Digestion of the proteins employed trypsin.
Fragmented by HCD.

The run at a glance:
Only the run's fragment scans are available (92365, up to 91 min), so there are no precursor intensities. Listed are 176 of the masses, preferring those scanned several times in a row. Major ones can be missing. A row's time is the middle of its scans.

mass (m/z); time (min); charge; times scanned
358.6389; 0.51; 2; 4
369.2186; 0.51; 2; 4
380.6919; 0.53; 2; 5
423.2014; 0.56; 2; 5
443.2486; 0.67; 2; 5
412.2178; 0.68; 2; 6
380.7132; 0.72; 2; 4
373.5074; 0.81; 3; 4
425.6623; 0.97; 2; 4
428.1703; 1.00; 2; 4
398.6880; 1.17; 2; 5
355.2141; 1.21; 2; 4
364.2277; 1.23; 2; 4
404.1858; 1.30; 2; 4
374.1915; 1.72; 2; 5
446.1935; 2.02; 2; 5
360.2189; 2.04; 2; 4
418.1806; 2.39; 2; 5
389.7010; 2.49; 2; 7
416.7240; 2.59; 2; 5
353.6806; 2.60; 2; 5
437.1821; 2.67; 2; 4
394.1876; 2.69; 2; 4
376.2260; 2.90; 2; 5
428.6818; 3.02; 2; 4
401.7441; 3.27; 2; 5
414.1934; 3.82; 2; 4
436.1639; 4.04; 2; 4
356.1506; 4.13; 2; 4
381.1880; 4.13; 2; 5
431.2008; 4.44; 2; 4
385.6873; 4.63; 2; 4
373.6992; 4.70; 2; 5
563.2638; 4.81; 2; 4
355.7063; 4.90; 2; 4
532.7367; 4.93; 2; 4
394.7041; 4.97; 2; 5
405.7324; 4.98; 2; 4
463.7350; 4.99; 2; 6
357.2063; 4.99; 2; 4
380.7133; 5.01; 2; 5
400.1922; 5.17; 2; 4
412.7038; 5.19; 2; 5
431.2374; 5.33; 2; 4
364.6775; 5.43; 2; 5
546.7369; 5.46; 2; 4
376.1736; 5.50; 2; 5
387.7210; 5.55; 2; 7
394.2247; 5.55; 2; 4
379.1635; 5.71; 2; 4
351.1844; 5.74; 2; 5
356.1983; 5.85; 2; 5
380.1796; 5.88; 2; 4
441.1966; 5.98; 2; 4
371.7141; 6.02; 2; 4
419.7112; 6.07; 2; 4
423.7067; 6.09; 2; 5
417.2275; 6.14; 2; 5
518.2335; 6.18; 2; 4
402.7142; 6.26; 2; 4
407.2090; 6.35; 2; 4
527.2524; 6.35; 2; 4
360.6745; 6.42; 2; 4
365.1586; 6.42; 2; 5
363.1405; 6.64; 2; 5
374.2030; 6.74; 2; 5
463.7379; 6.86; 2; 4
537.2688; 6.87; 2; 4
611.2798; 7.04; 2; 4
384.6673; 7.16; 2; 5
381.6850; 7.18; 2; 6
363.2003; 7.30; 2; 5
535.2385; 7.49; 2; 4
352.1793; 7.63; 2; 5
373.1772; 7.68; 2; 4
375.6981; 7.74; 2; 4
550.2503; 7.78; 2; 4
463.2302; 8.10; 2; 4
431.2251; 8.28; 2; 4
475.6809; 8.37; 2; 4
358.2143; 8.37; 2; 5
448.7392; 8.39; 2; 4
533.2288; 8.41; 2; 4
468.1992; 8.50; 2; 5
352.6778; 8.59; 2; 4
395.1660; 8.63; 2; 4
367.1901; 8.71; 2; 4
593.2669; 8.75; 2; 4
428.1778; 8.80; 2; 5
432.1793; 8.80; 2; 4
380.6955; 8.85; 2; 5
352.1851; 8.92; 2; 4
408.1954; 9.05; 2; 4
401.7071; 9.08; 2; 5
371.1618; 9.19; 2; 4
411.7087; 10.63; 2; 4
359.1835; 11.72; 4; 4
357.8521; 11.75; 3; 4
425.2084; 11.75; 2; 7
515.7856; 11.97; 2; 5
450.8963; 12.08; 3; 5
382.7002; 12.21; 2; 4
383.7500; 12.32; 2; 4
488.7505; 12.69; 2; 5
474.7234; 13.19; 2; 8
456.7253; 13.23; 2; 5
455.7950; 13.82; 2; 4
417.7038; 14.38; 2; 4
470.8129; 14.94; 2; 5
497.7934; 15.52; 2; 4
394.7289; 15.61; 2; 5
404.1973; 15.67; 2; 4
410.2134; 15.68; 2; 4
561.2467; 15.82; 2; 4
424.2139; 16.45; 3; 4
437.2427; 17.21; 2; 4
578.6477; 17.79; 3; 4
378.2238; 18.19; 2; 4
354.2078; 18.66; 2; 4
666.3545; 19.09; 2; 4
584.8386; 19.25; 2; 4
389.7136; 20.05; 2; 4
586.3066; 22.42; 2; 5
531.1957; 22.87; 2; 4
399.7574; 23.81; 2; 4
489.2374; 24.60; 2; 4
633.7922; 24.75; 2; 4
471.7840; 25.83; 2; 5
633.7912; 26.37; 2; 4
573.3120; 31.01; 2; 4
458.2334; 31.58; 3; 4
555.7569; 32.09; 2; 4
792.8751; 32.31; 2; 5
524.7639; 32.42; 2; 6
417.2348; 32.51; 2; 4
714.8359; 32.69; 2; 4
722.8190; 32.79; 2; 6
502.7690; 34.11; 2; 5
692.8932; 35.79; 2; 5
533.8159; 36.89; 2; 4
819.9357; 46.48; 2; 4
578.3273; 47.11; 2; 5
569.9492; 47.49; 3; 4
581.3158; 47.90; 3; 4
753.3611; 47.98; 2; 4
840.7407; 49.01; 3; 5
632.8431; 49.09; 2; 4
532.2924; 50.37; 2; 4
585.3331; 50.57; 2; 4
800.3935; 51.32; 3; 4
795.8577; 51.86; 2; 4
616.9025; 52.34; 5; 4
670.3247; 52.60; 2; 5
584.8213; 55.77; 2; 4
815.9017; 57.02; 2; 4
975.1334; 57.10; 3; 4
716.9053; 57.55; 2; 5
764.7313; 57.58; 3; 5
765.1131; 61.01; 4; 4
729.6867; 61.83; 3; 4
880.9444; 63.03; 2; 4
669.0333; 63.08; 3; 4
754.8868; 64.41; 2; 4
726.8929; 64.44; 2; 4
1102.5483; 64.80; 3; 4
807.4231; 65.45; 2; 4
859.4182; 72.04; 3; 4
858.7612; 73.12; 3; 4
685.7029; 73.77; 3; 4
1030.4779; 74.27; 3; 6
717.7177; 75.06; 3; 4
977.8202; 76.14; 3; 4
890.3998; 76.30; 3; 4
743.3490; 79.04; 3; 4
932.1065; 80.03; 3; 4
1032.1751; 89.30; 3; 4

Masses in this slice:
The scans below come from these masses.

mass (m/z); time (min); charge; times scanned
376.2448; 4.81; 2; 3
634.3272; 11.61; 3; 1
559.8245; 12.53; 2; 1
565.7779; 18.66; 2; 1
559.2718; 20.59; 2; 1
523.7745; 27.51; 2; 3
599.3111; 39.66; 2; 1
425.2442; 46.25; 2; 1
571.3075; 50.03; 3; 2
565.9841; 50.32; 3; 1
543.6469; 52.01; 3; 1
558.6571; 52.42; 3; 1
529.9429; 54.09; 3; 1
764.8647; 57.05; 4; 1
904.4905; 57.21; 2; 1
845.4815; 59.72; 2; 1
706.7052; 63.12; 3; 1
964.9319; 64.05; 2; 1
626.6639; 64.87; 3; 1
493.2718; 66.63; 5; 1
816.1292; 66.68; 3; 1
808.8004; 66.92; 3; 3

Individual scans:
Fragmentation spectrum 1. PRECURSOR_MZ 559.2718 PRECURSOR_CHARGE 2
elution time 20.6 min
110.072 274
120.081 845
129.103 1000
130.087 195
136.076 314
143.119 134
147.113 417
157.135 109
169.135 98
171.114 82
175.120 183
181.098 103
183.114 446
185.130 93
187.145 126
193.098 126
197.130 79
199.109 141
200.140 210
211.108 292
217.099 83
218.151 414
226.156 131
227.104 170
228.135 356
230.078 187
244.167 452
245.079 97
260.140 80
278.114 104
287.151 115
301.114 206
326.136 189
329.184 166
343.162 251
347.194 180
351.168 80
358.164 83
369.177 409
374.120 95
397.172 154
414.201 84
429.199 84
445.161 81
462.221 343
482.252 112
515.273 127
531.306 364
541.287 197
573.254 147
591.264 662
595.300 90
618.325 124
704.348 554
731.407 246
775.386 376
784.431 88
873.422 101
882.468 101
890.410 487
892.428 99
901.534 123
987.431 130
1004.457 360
Proposed sequence: LNDAIEDEAK - 99%
Interpreted peaks: y1 147.113; y2 218.151; y3 347.194; y4 462.221; y5 591.264; y6 704.348; y7 775.386; y8 890.410; y9 1004.457; b2 228.135; b3 343.162; b4 414.201; y1-H2O 129.103; y1-NH3 130.087; y3-H2O 329.184; y5-H2O 573.254; y9-NH3 987.431; b2-NH3 211.108; b3-NH3 326.136; b4-NH3 397.172; a2 200.140; int. AI-CO 157.135; int. AI 185.130; int. ND 230.078; int. ED 245.079; int. NDA 301.114; int. IED 358.164; int. EDE 374.120; int. DAIE 429.199; int. EDEA 445.161

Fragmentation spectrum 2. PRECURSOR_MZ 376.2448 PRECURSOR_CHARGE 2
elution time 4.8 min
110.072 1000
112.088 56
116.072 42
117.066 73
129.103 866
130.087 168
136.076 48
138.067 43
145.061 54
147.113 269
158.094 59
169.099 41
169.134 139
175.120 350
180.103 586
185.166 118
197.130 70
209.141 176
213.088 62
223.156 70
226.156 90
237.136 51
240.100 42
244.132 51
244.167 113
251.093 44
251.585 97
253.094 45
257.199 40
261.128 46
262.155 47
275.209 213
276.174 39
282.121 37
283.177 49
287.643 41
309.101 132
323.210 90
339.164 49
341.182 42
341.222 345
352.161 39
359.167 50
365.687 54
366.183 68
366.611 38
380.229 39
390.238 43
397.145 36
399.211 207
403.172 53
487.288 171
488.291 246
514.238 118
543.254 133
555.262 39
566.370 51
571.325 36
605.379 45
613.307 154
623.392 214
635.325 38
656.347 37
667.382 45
Proposed sequence: KGPKPPK - 99%
Interpreted peaks: y1 147.113; y2 244.167; y3 341.222; y5 566.370; y6 623.392; b3 283.177; b6 605.379; y1-H2O 129.103; y1-NH3 130.087; y2-H2O 226.156; y3-H2O 323.210; b2-NH3 169.099

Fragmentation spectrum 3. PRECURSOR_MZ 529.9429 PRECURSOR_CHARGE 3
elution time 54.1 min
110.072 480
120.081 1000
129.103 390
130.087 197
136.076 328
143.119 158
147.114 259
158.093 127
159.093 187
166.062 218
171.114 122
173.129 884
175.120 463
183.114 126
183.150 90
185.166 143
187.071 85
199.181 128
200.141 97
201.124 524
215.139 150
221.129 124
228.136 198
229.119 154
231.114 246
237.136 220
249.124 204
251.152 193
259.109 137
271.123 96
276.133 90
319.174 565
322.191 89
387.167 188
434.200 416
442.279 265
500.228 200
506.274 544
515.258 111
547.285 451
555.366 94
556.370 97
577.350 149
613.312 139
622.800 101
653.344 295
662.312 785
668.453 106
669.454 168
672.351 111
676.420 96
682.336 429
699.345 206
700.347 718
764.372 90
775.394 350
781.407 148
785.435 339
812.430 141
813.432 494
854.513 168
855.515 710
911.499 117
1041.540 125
Proposed sequence: MRPDLSILDLDSGR - 99%
Interpreted peaks: y1 175.120; y3 319.174; y4 434.200; y5 547.285; y6 662.312; y7 775.394; b4 500.228; b5 613.312; b6 700.347; b7 813.432; b9 1041.540; y1-NH3 158.093; b2-NH3 271.123; b6-H2O 682.336; a6 672.351; a7 785.435

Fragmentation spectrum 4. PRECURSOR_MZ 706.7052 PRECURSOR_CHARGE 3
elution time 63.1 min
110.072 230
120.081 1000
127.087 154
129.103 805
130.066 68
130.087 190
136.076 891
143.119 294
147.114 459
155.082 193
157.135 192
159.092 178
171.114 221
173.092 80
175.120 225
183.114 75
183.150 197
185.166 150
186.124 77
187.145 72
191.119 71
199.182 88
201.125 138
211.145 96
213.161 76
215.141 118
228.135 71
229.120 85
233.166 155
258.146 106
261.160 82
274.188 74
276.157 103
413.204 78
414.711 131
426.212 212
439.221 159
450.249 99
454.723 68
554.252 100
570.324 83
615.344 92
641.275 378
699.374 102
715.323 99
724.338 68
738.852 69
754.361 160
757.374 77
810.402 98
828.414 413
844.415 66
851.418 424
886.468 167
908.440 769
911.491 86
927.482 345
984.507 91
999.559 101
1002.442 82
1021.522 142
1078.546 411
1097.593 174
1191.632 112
Proposed sequence: LGKN[Deamidated]GVEEVLGLGPLSDYEK - 95%
Interpreted peaks: y1 147.114; y2 276.157; y3 439.221; y4 554.252; y5 641.275; y6 754.361; y7 851.418; y7++ 426.212; y8 908.440; y8++ 454.723; y9 1021.522; y10 1078.546; y11 1191.632; b2 171.114; b6 570.324; b7 699.374; b8 828.414; b8++ 414.711; b9 927.482; b11 1097.593; y1-H2O 129.103; y1-NH3 130.087; y2-H2O 258.146; b8-H2O 810.402; a2 143.119; int. GP-CO 127.087; int. GP 155.082; int. LS-H2O 183.114; int. PL-CO 183.150; int. VL-CO 185.166; int. GK 186.124; int. LS 201.125; int. PL 211.145; int. VL 213.161; int. GLG 228.135; int. VE 229.120; int. PLSD 413.204; imm(Y) 136.076

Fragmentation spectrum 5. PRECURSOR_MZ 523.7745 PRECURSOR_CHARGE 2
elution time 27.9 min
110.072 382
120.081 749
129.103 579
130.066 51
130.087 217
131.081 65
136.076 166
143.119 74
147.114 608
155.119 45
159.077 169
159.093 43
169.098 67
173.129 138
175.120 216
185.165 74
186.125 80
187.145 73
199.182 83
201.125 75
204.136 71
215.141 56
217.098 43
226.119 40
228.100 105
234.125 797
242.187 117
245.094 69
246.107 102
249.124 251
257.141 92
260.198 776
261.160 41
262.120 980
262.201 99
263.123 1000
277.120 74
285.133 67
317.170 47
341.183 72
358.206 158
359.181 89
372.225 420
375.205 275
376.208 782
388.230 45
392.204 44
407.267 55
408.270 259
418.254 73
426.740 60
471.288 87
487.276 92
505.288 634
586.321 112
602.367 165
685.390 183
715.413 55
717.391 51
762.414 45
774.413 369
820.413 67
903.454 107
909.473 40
Proposed sequence: HFGLFSPNK - 99%
Interpreted peaks: y1 147.114; y2 261.160; y3 358.206; y7 762.414; y8 909.473; b2 285.133; y1-H2O 129.103; y1-NH3 130.087; y3-NH3 341.183; a2 257.141; imm(H) 110.072; imm(F) 120.081
Probably mixed in: TGSIVDVPAGK/2 at m/z 522.29, with b2 159.077; y2 204.136; b3 246.107; y4 372.225; y5 471.288; y6 586.321; y7 685.390

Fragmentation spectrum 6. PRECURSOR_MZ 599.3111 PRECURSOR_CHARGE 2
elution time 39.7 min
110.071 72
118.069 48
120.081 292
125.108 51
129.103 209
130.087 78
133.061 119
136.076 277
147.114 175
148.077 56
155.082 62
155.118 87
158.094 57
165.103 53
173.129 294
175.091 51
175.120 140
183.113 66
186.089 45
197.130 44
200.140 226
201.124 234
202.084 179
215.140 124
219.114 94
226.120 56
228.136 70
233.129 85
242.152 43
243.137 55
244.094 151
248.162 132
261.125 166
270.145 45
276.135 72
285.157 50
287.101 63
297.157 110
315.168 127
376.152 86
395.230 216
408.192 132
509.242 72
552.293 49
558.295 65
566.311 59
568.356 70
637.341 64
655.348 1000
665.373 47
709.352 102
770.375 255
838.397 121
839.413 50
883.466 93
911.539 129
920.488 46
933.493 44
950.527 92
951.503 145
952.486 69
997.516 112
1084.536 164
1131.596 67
Proposed sequence: LSNIDPYFTK - 99%
Interpreted peaks: y1 147.114; y2 248.162; y3 395.230; y4 558.295; y5 655.348; y6 770.375; y7 883.466; y9 1084.536; b2 201.124; b3 315.168; y1-H2O 129.103; y1-NH3 130.087; y5-H2O 637.341; b2-H2O 183.113; b3-H2O 297.157; a2 173.129; int. NI-CO 200.140; int. SN 202.084; int. NI 228.136; int. PY-CO 233.129; int. PY 261.125; int. DPY 376.152; int. PYF 408.192; int. PYFT 509.242; imm(F) 120.081; imm(Y) 136.076

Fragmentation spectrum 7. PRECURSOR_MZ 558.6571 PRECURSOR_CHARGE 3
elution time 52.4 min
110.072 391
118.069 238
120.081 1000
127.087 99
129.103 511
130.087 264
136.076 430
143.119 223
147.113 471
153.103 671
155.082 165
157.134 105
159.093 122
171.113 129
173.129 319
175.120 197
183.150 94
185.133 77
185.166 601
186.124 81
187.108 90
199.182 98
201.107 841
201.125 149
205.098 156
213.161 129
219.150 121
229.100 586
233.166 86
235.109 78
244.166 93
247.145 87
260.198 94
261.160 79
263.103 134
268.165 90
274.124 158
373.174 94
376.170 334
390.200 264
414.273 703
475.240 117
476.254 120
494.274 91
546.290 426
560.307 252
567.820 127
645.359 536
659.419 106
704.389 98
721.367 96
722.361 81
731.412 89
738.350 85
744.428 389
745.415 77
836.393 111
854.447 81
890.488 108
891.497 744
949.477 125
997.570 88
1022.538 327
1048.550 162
Proposed sequence: IVDVLHEQNIVPGIK - 99%
Interpreted peaks: y1 147.113; y2 260.198; y4 414.273; y9 997.570; y10++ 567.820; y13++ 731.412; b2 213.161; b9 1048.550; y1-H2O 129.103; y1-NH3 130.087; a2 185.166; int. PGI 268.165; imm(H) 110.072

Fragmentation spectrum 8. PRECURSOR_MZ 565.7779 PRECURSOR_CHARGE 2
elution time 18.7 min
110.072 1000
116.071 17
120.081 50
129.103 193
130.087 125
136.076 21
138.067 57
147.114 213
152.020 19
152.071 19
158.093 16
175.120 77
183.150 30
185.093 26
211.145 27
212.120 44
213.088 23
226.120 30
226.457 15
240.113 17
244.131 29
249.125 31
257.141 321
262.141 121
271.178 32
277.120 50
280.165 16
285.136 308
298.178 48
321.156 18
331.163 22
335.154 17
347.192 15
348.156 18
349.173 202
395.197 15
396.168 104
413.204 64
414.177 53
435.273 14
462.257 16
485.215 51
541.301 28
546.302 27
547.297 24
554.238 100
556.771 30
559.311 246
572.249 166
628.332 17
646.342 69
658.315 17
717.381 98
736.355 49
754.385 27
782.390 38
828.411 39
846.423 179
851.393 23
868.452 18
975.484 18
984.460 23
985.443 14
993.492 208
Proposed sequence: HFEASPLSDK - 99%
Interpreted peaks: y1 147.114; y2 262.141; y3 349.173; y4 462.257; y5 559.311; y6 646.342; y7 717.381; y8 846.423; y9 993.492; b2 285.136; b3 414.177; b4 485.215; b5 572.249; b6++ 335.154; b7 782.390; y1-H2O 129.103; y1-NH3 130.087; y2-H2O 244.131; y3-H2O 331.163; y5-H2O 541.301; y6-H2O 628.332; y8-H2O 828.411; y9-H2O 975.484; b3-H2O 396.168; b5-H2O 554.238; a2 257.141; p-H2O++ 556.771; int. PL-CO 183.150; int. SP 185.093; int. PL 211.145; int. FE-CO 249.125; int. FE 277.120; int. SPL-H2O 280.165; int. SPL 298.178; int. FEA 348.156; int. PLSD 413.204; imm(H) 110.072; imm(F) 120.081

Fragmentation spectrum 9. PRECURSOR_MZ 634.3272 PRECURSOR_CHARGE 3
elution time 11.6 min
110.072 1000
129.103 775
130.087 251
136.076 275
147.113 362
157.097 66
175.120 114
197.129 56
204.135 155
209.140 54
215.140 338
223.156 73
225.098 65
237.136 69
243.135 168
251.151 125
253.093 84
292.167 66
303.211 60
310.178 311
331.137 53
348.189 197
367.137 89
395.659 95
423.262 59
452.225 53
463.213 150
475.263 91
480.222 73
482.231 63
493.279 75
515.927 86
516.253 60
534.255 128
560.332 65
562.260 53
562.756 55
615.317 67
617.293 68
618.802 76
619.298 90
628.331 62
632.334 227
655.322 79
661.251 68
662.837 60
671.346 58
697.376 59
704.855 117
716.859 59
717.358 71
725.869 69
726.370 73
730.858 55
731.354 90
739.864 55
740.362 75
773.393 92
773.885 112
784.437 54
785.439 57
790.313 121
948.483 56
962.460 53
Proposed sequence: ELLHVSHHHNHHIYK - 99%
Interpreted peaks: y1 147.113; y2 310.178; y3 423.262; y5 697.376; y7 948.483; y10++ 655.322; y11++ 704.855; y12+++ 515.927; b2 243.135; b4 493.279; b12++ 739.864; y1-H2O 129.103; y1-NH3 130.087; y2-H2O 292.167; b4-H2O 475.263; b12-H2O++ 730.858; b12-NH3++ 731.354; a2 215.140; p-H2O+++ 628.331; int. HV-CO 209.140; int. LH-CO 223.156; int. SH 225.098; int. HV 237.136; int. LH 251.151; imm(H) 110.072; imm(Y) 136.076; b12++ iso1 740.362

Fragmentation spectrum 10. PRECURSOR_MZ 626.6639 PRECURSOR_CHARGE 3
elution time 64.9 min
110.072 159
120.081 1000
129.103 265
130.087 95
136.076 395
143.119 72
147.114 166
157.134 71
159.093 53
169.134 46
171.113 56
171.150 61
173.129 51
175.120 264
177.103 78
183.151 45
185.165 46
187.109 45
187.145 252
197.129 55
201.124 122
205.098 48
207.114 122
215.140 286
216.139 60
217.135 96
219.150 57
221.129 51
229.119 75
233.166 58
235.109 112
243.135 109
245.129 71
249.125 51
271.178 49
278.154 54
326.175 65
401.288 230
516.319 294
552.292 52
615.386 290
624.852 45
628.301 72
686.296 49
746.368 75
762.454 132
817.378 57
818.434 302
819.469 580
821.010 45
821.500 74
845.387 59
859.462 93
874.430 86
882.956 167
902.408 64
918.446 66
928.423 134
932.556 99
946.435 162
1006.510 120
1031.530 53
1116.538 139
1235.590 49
Proposed sequence: LEGEREMTLGFVDLLR - 99%
Interpreted peaks: y1 175.120; y3 401.288; y4 516.319; y5 615.386; y6 762.454; y7 819.469; y8 932.556; y14++ 818.434; y15++ 882.956; b2 243.135; b7 845.387; b8 946.435; b10 1116.538; y2-NH3 271.178; b8-H2O 928.423; a2 215.140; a8 918.446; int. LG-CO 143.119; int. LG 171.113; int. GF-CO 177.103; int. DL-CO 201.124; int. GF 205.098; int. DL 229.119; imm(F) 120.081

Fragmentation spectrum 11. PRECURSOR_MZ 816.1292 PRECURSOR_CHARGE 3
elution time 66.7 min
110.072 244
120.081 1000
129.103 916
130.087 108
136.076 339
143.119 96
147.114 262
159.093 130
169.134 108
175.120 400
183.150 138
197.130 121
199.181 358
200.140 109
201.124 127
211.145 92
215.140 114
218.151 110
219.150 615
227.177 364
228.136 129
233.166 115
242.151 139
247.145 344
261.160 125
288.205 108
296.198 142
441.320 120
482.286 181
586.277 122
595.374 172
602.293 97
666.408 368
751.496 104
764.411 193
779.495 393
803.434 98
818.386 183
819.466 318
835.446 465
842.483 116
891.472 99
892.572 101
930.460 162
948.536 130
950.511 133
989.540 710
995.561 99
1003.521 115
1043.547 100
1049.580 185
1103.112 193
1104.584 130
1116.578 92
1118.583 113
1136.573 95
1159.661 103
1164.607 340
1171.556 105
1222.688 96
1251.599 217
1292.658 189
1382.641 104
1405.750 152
Proposed sequence: no confident match

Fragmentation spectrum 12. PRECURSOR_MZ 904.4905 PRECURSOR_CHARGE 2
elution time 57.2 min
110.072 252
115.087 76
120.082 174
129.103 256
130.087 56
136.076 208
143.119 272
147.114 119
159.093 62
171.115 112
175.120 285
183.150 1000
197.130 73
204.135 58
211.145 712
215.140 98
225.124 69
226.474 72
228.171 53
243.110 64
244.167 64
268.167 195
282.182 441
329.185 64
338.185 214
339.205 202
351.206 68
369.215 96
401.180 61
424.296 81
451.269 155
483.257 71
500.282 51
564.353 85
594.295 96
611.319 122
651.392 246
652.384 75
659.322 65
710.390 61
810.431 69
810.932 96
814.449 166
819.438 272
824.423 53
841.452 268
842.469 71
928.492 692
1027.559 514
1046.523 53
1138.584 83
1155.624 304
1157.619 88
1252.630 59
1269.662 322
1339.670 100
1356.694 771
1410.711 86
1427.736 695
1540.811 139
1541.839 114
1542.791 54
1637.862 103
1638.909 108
Proposed sequence: GIPLASNQVNYSLIYR - 99%
Interpreted peaks: y1 175.120; y2 338.185; y3 451.269; y4 564.353; y5 651.392; y6 814.449; y7 928.492; y8 1027.559; y9 1155.624; y10 1269.662; y11 1356.694; y12 1427.736; y13 1540.811; y14 1637.862; y14++ 819.438; b2 171.115; b3 268.167; y9-NH3 1138.584; y10-NH3 1252.630; y11-NH3 1339.670; y12-NH3 1410.711; y14-H2O++ 810.431; y14-NH3++ 810.932; a2 143.119; int. IP-CO 183.150; int. IP 211.145; int. NQ 243.110; int. PLA 282.182; int. PLAS 369.215; int. ASNQ 401.180; int. PLASN 483.257; int. PLASNQ 611.319; imm(Y) 136.076

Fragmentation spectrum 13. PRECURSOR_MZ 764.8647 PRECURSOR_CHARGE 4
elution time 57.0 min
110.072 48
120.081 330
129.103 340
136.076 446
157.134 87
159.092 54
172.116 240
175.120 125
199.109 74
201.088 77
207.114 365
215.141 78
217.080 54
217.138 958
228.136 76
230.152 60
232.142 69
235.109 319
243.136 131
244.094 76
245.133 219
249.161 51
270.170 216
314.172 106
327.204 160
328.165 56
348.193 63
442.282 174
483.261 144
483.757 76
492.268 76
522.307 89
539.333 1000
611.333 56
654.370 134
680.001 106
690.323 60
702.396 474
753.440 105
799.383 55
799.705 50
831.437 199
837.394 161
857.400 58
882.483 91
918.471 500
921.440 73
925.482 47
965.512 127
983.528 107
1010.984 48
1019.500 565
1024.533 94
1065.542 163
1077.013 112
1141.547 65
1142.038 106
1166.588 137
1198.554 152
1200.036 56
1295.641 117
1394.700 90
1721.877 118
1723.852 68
Proposed sequence: no peptide assigned
Some peaks fit a peptide that may have been co-isolated: MIPTKPMVVETFSEYPPLGR/3 at m/z 764.73, with y1 175.120; y2 232.142; b2 245.133; y5 539.333; y6 702.396; y7 831.437; y8 918.471; y9 1065.542; y10 1166.588; y12 1394.700

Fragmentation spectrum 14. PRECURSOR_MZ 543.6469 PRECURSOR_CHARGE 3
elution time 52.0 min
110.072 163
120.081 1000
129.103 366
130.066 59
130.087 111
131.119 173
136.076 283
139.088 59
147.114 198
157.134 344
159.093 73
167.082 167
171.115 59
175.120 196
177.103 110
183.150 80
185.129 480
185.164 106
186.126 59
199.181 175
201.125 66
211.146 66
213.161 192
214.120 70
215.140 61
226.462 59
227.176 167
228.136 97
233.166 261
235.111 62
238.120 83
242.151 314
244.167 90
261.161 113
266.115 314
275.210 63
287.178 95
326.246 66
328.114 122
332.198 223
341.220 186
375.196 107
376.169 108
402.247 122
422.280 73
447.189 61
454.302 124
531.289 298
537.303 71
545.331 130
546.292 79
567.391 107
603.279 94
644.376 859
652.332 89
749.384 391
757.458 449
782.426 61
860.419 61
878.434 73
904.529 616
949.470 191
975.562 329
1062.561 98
Proposed sequence: LQVLIIAEPDDFKK - 99%
Interpreted peaks: y1 147.114; y2 275.210; y3 422.280; y4 537.303; y5 652.332; y6 749.384; y6++ 375.196; y7 878.434; y8 949.470; y9 1062.561; b2 242.151; b3 341.220; b4 454.302; b5 567.391; y1-H2O 129.103; y1-NH3 130.087; y7-H2O 860.419; int. VLI 326.246; int. PDD 328.114; int. PDDFK 603.279; imm(F) 120.081

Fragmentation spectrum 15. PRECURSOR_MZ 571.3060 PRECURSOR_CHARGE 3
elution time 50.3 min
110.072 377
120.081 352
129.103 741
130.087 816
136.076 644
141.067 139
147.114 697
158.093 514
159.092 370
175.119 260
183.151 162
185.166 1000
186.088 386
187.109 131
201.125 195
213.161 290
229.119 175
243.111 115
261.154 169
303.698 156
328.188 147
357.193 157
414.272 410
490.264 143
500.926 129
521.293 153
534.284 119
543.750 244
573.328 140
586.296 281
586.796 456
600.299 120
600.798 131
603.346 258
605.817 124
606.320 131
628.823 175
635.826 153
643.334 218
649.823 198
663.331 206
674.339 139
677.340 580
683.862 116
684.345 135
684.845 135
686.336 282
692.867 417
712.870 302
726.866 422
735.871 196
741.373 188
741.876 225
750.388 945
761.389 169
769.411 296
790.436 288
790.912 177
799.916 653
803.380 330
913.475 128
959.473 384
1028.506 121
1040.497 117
Compared with scan 7, the neutral mass is about 37.95 Da heavier. Shared peaks include that scan's b2, y1 and y4. Shifted by that mass, divided by the ion's charge: scan 7's y10++ to 586.796, y13++ to 750.388.
Proposed sequence: IVDVLHEQNIVPGIK + a calcium ion in place of two protons (+37.947 Da) (site open) - 90%
Interpreted peaks: y1 147.114; y4 414.272; y10++ 586.796; y11++ 643.334; y12++ 692.867; y13++ 750.388; y14++ 799.916; b2 213.161; b3 328.188; b9++ 543.750; b10++ 600.299; b11++ 649.823; b13++ 726.866; y1-H2O 129.103; y1-NH3 130.087; y12-H2O++ 683.862; y12-NH3++ 684.345; y13-H2O++ 741.373; y13-NH3++ 741.876; y14-H2O++ 790.912; a2 185.166; int. QN 243.111; imm(H) 110.072; b10++ iso1 600.798; y12-NH3++ iso1 684.845

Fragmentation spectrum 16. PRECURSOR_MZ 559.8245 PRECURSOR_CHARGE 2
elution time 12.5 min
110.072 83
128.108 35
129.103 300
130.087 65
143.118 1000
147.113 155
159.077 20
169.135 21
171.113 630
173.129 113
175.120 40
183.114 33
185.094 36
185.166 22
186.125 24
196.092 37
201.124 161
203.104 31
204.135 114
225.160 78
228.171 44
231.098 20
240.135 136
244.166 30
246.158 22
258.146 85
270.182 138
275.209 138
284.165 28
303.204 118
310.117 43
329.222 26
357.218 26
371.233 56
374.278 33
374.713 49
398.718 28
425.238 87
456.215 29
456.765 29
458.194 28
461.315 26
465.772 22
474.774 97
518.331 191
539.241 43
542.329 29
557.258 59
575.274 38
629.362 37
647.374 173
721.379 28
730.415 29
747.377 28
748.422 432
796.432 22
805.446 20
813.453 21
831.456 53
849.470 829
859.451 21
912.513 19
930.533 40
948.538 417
Proposed sequence: GIVTTEGSVKK - 99%
Interpreted peaks: y1 147.113; y2 275.209; y3 374.278; y4 461.315; y5 518.331; y6 647.374; y7 748.422; y7++ 374.713; y8 849.470; y8++ 425.238; y9 948.538; y9++ 474.774; b2 171.113; b3 270.182; b4 371.233; y1-H2O 129.103; y1-NH3 130.087; y6-H2O 629.362; y7-H2O 730.415; y8-H2O 831.456; y9-H2O 930.533; y9-H2O++ 465.772; a2 143.118; int. VT-CO 173.129; int. VT-H2O 183.114; int. TT-H2O 185.094; int. VT 201.124; int. TT 203.104; int. VK 228.171; int. TE 231.098

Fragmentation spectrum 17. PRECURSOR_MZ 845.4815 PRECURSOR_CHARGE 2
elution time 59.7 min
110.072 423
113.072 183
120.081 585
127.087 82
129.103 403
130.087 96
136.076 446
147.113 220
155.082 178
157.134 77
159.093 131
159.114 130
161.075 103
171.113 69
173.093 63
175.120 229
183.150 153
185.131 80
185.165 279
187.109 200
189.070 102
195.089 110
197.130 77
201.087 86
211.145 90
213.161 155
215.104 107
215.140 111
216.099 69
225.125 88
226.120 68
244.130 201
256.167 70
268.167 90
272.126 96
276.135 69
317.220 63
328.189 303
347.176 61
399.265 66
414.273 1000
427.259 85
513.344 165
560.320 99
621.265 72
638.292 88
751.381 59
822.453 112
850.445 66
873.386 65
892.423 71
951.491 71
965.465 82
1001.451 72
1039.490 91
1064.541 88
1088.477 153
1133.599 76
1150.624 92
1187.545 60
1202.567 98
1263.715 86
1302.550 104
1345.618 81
Relative to scan 7, this peptide measures about 16.00 Da heavier. Recurring here: scan 7's b2, y1 and y4. Shifted by that mass: that scan's b9 to 1064.541.
Proposed sequence: IVDVLH[Oxidation]EQNIVPGIK - 70%; alternatively another sequence or form - 30%
Interpreted peaks: y1 147.113; y3 317.220; y4 414.273; y5 513.344; y10 1150.624; y11 1263.715; b2 213.161; b3 328.189; b4 427.259; b9 1064.541; y1-H2O 129.103; y1-NH3 130.087; y10-NH3 1133.599; a2 185.165; a4 399.265; int. PGI 268.167; imm(H) 110.072

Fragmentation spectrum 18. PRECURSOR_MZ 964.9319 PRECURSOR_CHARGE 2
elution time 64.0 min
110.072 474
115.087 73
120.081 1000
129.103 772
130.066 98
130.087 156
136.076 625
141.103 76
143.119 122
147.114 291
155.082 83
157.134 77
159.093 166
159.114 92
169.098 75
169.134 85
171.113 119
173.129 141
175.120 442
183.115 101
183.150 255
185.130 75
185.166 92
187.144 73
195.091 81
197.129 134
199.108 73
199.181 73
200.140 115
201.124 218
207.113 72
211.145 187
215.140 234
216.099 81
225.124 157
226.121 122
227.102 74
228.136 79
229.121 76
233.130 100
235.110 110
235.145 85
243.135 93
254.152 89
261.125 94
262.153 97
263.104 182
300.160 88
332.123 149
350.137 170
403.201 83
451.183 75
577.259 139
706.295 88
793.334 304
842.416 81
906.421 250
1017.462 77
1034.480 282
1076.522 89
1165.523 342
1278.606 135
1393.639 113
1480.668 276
Proposed sequence: FDSVSDLMQLSEGEESR - 99%
Interpreted peaks: y1 175.120; y2 262.153; y5 577.259; y7 793.334; y8 906.421; y9 1034.480; y10 1165.523; y11 1278.606; y12 1393.639; y13 1480.668; b2 263.104; b3 350.137; y9-NH3 1017.462; b3-H2O 332.123; a2 235.110; imm(F) 120.081

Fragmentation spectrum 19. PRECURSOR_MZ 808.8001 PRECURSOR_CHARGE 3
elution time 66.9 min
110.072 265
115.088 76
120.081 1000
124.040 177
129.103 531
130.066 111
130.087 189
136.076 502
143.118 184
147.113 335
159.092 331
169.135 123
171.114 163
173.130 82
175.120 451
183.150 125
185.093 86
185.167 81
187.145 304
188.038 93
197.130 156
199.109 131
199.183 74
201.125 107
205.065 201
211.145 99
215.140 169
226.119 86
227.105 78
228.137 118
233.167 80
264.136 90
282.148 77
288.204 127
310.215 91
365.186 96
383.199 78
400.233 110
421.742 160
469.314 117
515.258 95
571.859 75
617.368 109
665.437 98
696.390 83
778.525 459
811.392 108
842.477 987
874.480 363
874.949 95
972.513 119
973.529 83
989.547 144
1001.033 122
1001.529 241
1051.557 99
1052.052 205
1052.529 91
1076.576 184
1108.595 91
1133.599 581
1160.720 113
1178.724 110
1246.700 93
Proposed sequence: KLNLPVLPTTTIGSFPQTVELR - 99%
Interpreted peaks: y1 175.120; y2 288.204; y5 617.368; y7 842.477; y7++ 421.742; y8 989.547; y9 1076.576; y10 1133.599; b4 469.314; b6 665.437; b7 778.525; b11 1178.724; y8-NH3 972.513; b11-H2O 1160.720; int. LPV 310.215; imm(F) 120.081

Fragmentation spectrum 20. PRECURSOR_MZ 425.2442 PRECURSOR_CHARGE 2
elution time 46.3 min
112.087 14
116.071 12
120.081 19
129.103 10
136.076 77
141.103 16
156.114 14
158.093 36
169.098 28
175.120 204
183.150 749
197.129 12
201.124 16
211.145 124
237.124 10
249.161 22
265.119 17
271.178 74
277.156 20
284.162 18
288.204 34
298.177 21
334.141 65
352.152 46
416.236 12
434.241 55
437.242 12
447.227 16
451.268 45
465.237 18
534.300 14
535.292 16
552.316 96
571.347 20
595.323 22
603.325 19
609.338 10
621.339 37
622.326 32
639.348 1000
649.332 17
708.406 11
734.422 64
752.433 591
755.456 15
Proposed sequence: PLSTYLR - 98%
Interpreted peaks: y1 175.120; y2 288.204; y3 451.268; y4 552.316; y5 639.348; y6 752.433; b2 211.145; b3 298.177; y1-NH3 158.093; y2-NH3 271.178; y3-NH3 434.241; y4-H2O 534.300; y4-NH3 535.292; y5-H2O 621.339; y5-NH3 622.326; y6-H2O 734.422; a2 183.150; int. LS 201.124; int. TY-CO 237.124; int. YL-CO 249.161; int. TY 265.119; int. YL 277.156; int. STY-H2O 334.141; int. STY 352.152; int. LSTY 465.237; imm(R-NH3) 112.087; imm(Y) 136.076

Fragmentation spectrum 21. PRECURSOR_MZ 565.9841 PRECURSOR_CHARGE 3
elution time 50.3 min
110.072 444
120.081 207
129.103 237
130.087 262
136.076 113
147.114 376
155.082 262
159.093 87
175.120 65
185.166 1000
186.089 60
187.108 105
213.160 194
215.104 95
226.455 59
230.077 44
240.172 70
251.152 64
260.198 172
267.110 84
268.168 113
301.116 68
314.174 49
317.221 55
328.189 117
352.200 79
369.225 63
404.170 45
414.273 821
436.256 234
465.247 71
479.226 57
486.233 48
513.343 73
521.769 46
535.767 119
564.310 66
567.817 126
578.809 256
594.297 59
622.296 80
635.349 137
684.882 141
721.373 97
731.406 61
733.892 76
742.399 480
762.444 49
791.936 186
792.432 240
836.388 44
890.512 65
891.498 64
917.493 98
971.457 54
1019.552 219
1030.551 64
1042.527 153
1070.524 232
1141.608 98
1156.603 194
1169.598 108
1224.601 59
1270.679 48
Proposed sequence: not identified

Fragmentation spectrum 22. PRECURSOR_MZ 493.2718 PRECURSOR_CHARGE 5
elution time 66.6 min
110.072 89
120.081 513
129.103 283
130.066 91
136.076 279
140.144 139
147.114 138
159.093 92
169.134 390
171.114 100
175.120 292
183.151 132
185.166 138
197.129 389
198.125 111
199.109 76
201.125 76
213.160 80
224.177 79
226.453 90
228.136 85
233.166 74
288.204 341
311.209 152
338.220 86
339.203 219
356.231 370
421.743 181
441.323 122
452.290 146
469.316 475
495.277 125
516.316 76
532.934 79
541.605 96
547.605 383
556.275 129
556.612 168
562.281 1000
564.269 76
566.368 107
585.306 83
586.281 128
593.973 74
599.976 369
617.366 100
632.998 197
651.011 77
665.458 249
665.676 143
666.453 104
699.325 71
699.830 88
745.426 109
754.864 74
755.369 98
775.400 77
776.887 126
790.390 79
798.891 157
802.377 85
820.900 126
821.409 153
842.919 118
Proposed sequence: unassigned

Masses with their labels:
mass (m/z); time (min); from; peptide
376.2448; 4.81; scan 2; KGPKPPK
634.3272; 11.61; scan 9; ELLHVSHHHNHHIYK
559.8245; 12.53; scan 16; GIVTTEGSVKK
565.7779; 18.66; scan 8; HFEASPLSDK
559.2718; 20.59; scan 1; LNDAIEDEAK
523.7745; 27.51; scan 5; HFGLFSPNK
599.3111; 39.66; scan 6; LSNIDPYFTK
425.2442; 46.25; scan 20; PLSTYLR
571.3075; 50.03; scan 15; IVDVLHEQNIVPGIK with a calcium ion in place of two protons (+37.947 Da) (unlocalised)
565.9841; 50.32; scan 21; unknown
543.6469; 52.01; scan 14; LQVLIIAEPDDFKK
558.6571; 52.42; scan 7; IVDVLHEQNIVPGIK
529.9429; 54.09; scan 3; MRPDLSILDLDSGR
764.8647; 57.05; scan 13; unknown
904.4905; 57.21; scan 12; GIPLASNQVNYSLIYR
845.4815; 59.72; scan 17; IVDVLH[Oxidation]EQNIVPGIK (uncertain)
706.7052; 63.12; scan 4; LGKN[Deamidated]GVEEVLGLGPLSDYEK
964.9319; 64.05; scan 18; FDSVSDLMQLSEGEESR
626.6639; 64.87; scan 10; LEGEREMTLGFVDLLR
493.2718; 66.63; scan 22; unknown
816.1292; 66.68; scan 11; unknown
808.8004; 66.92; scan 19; KLNLPVLPTTTIGSFPQTVELR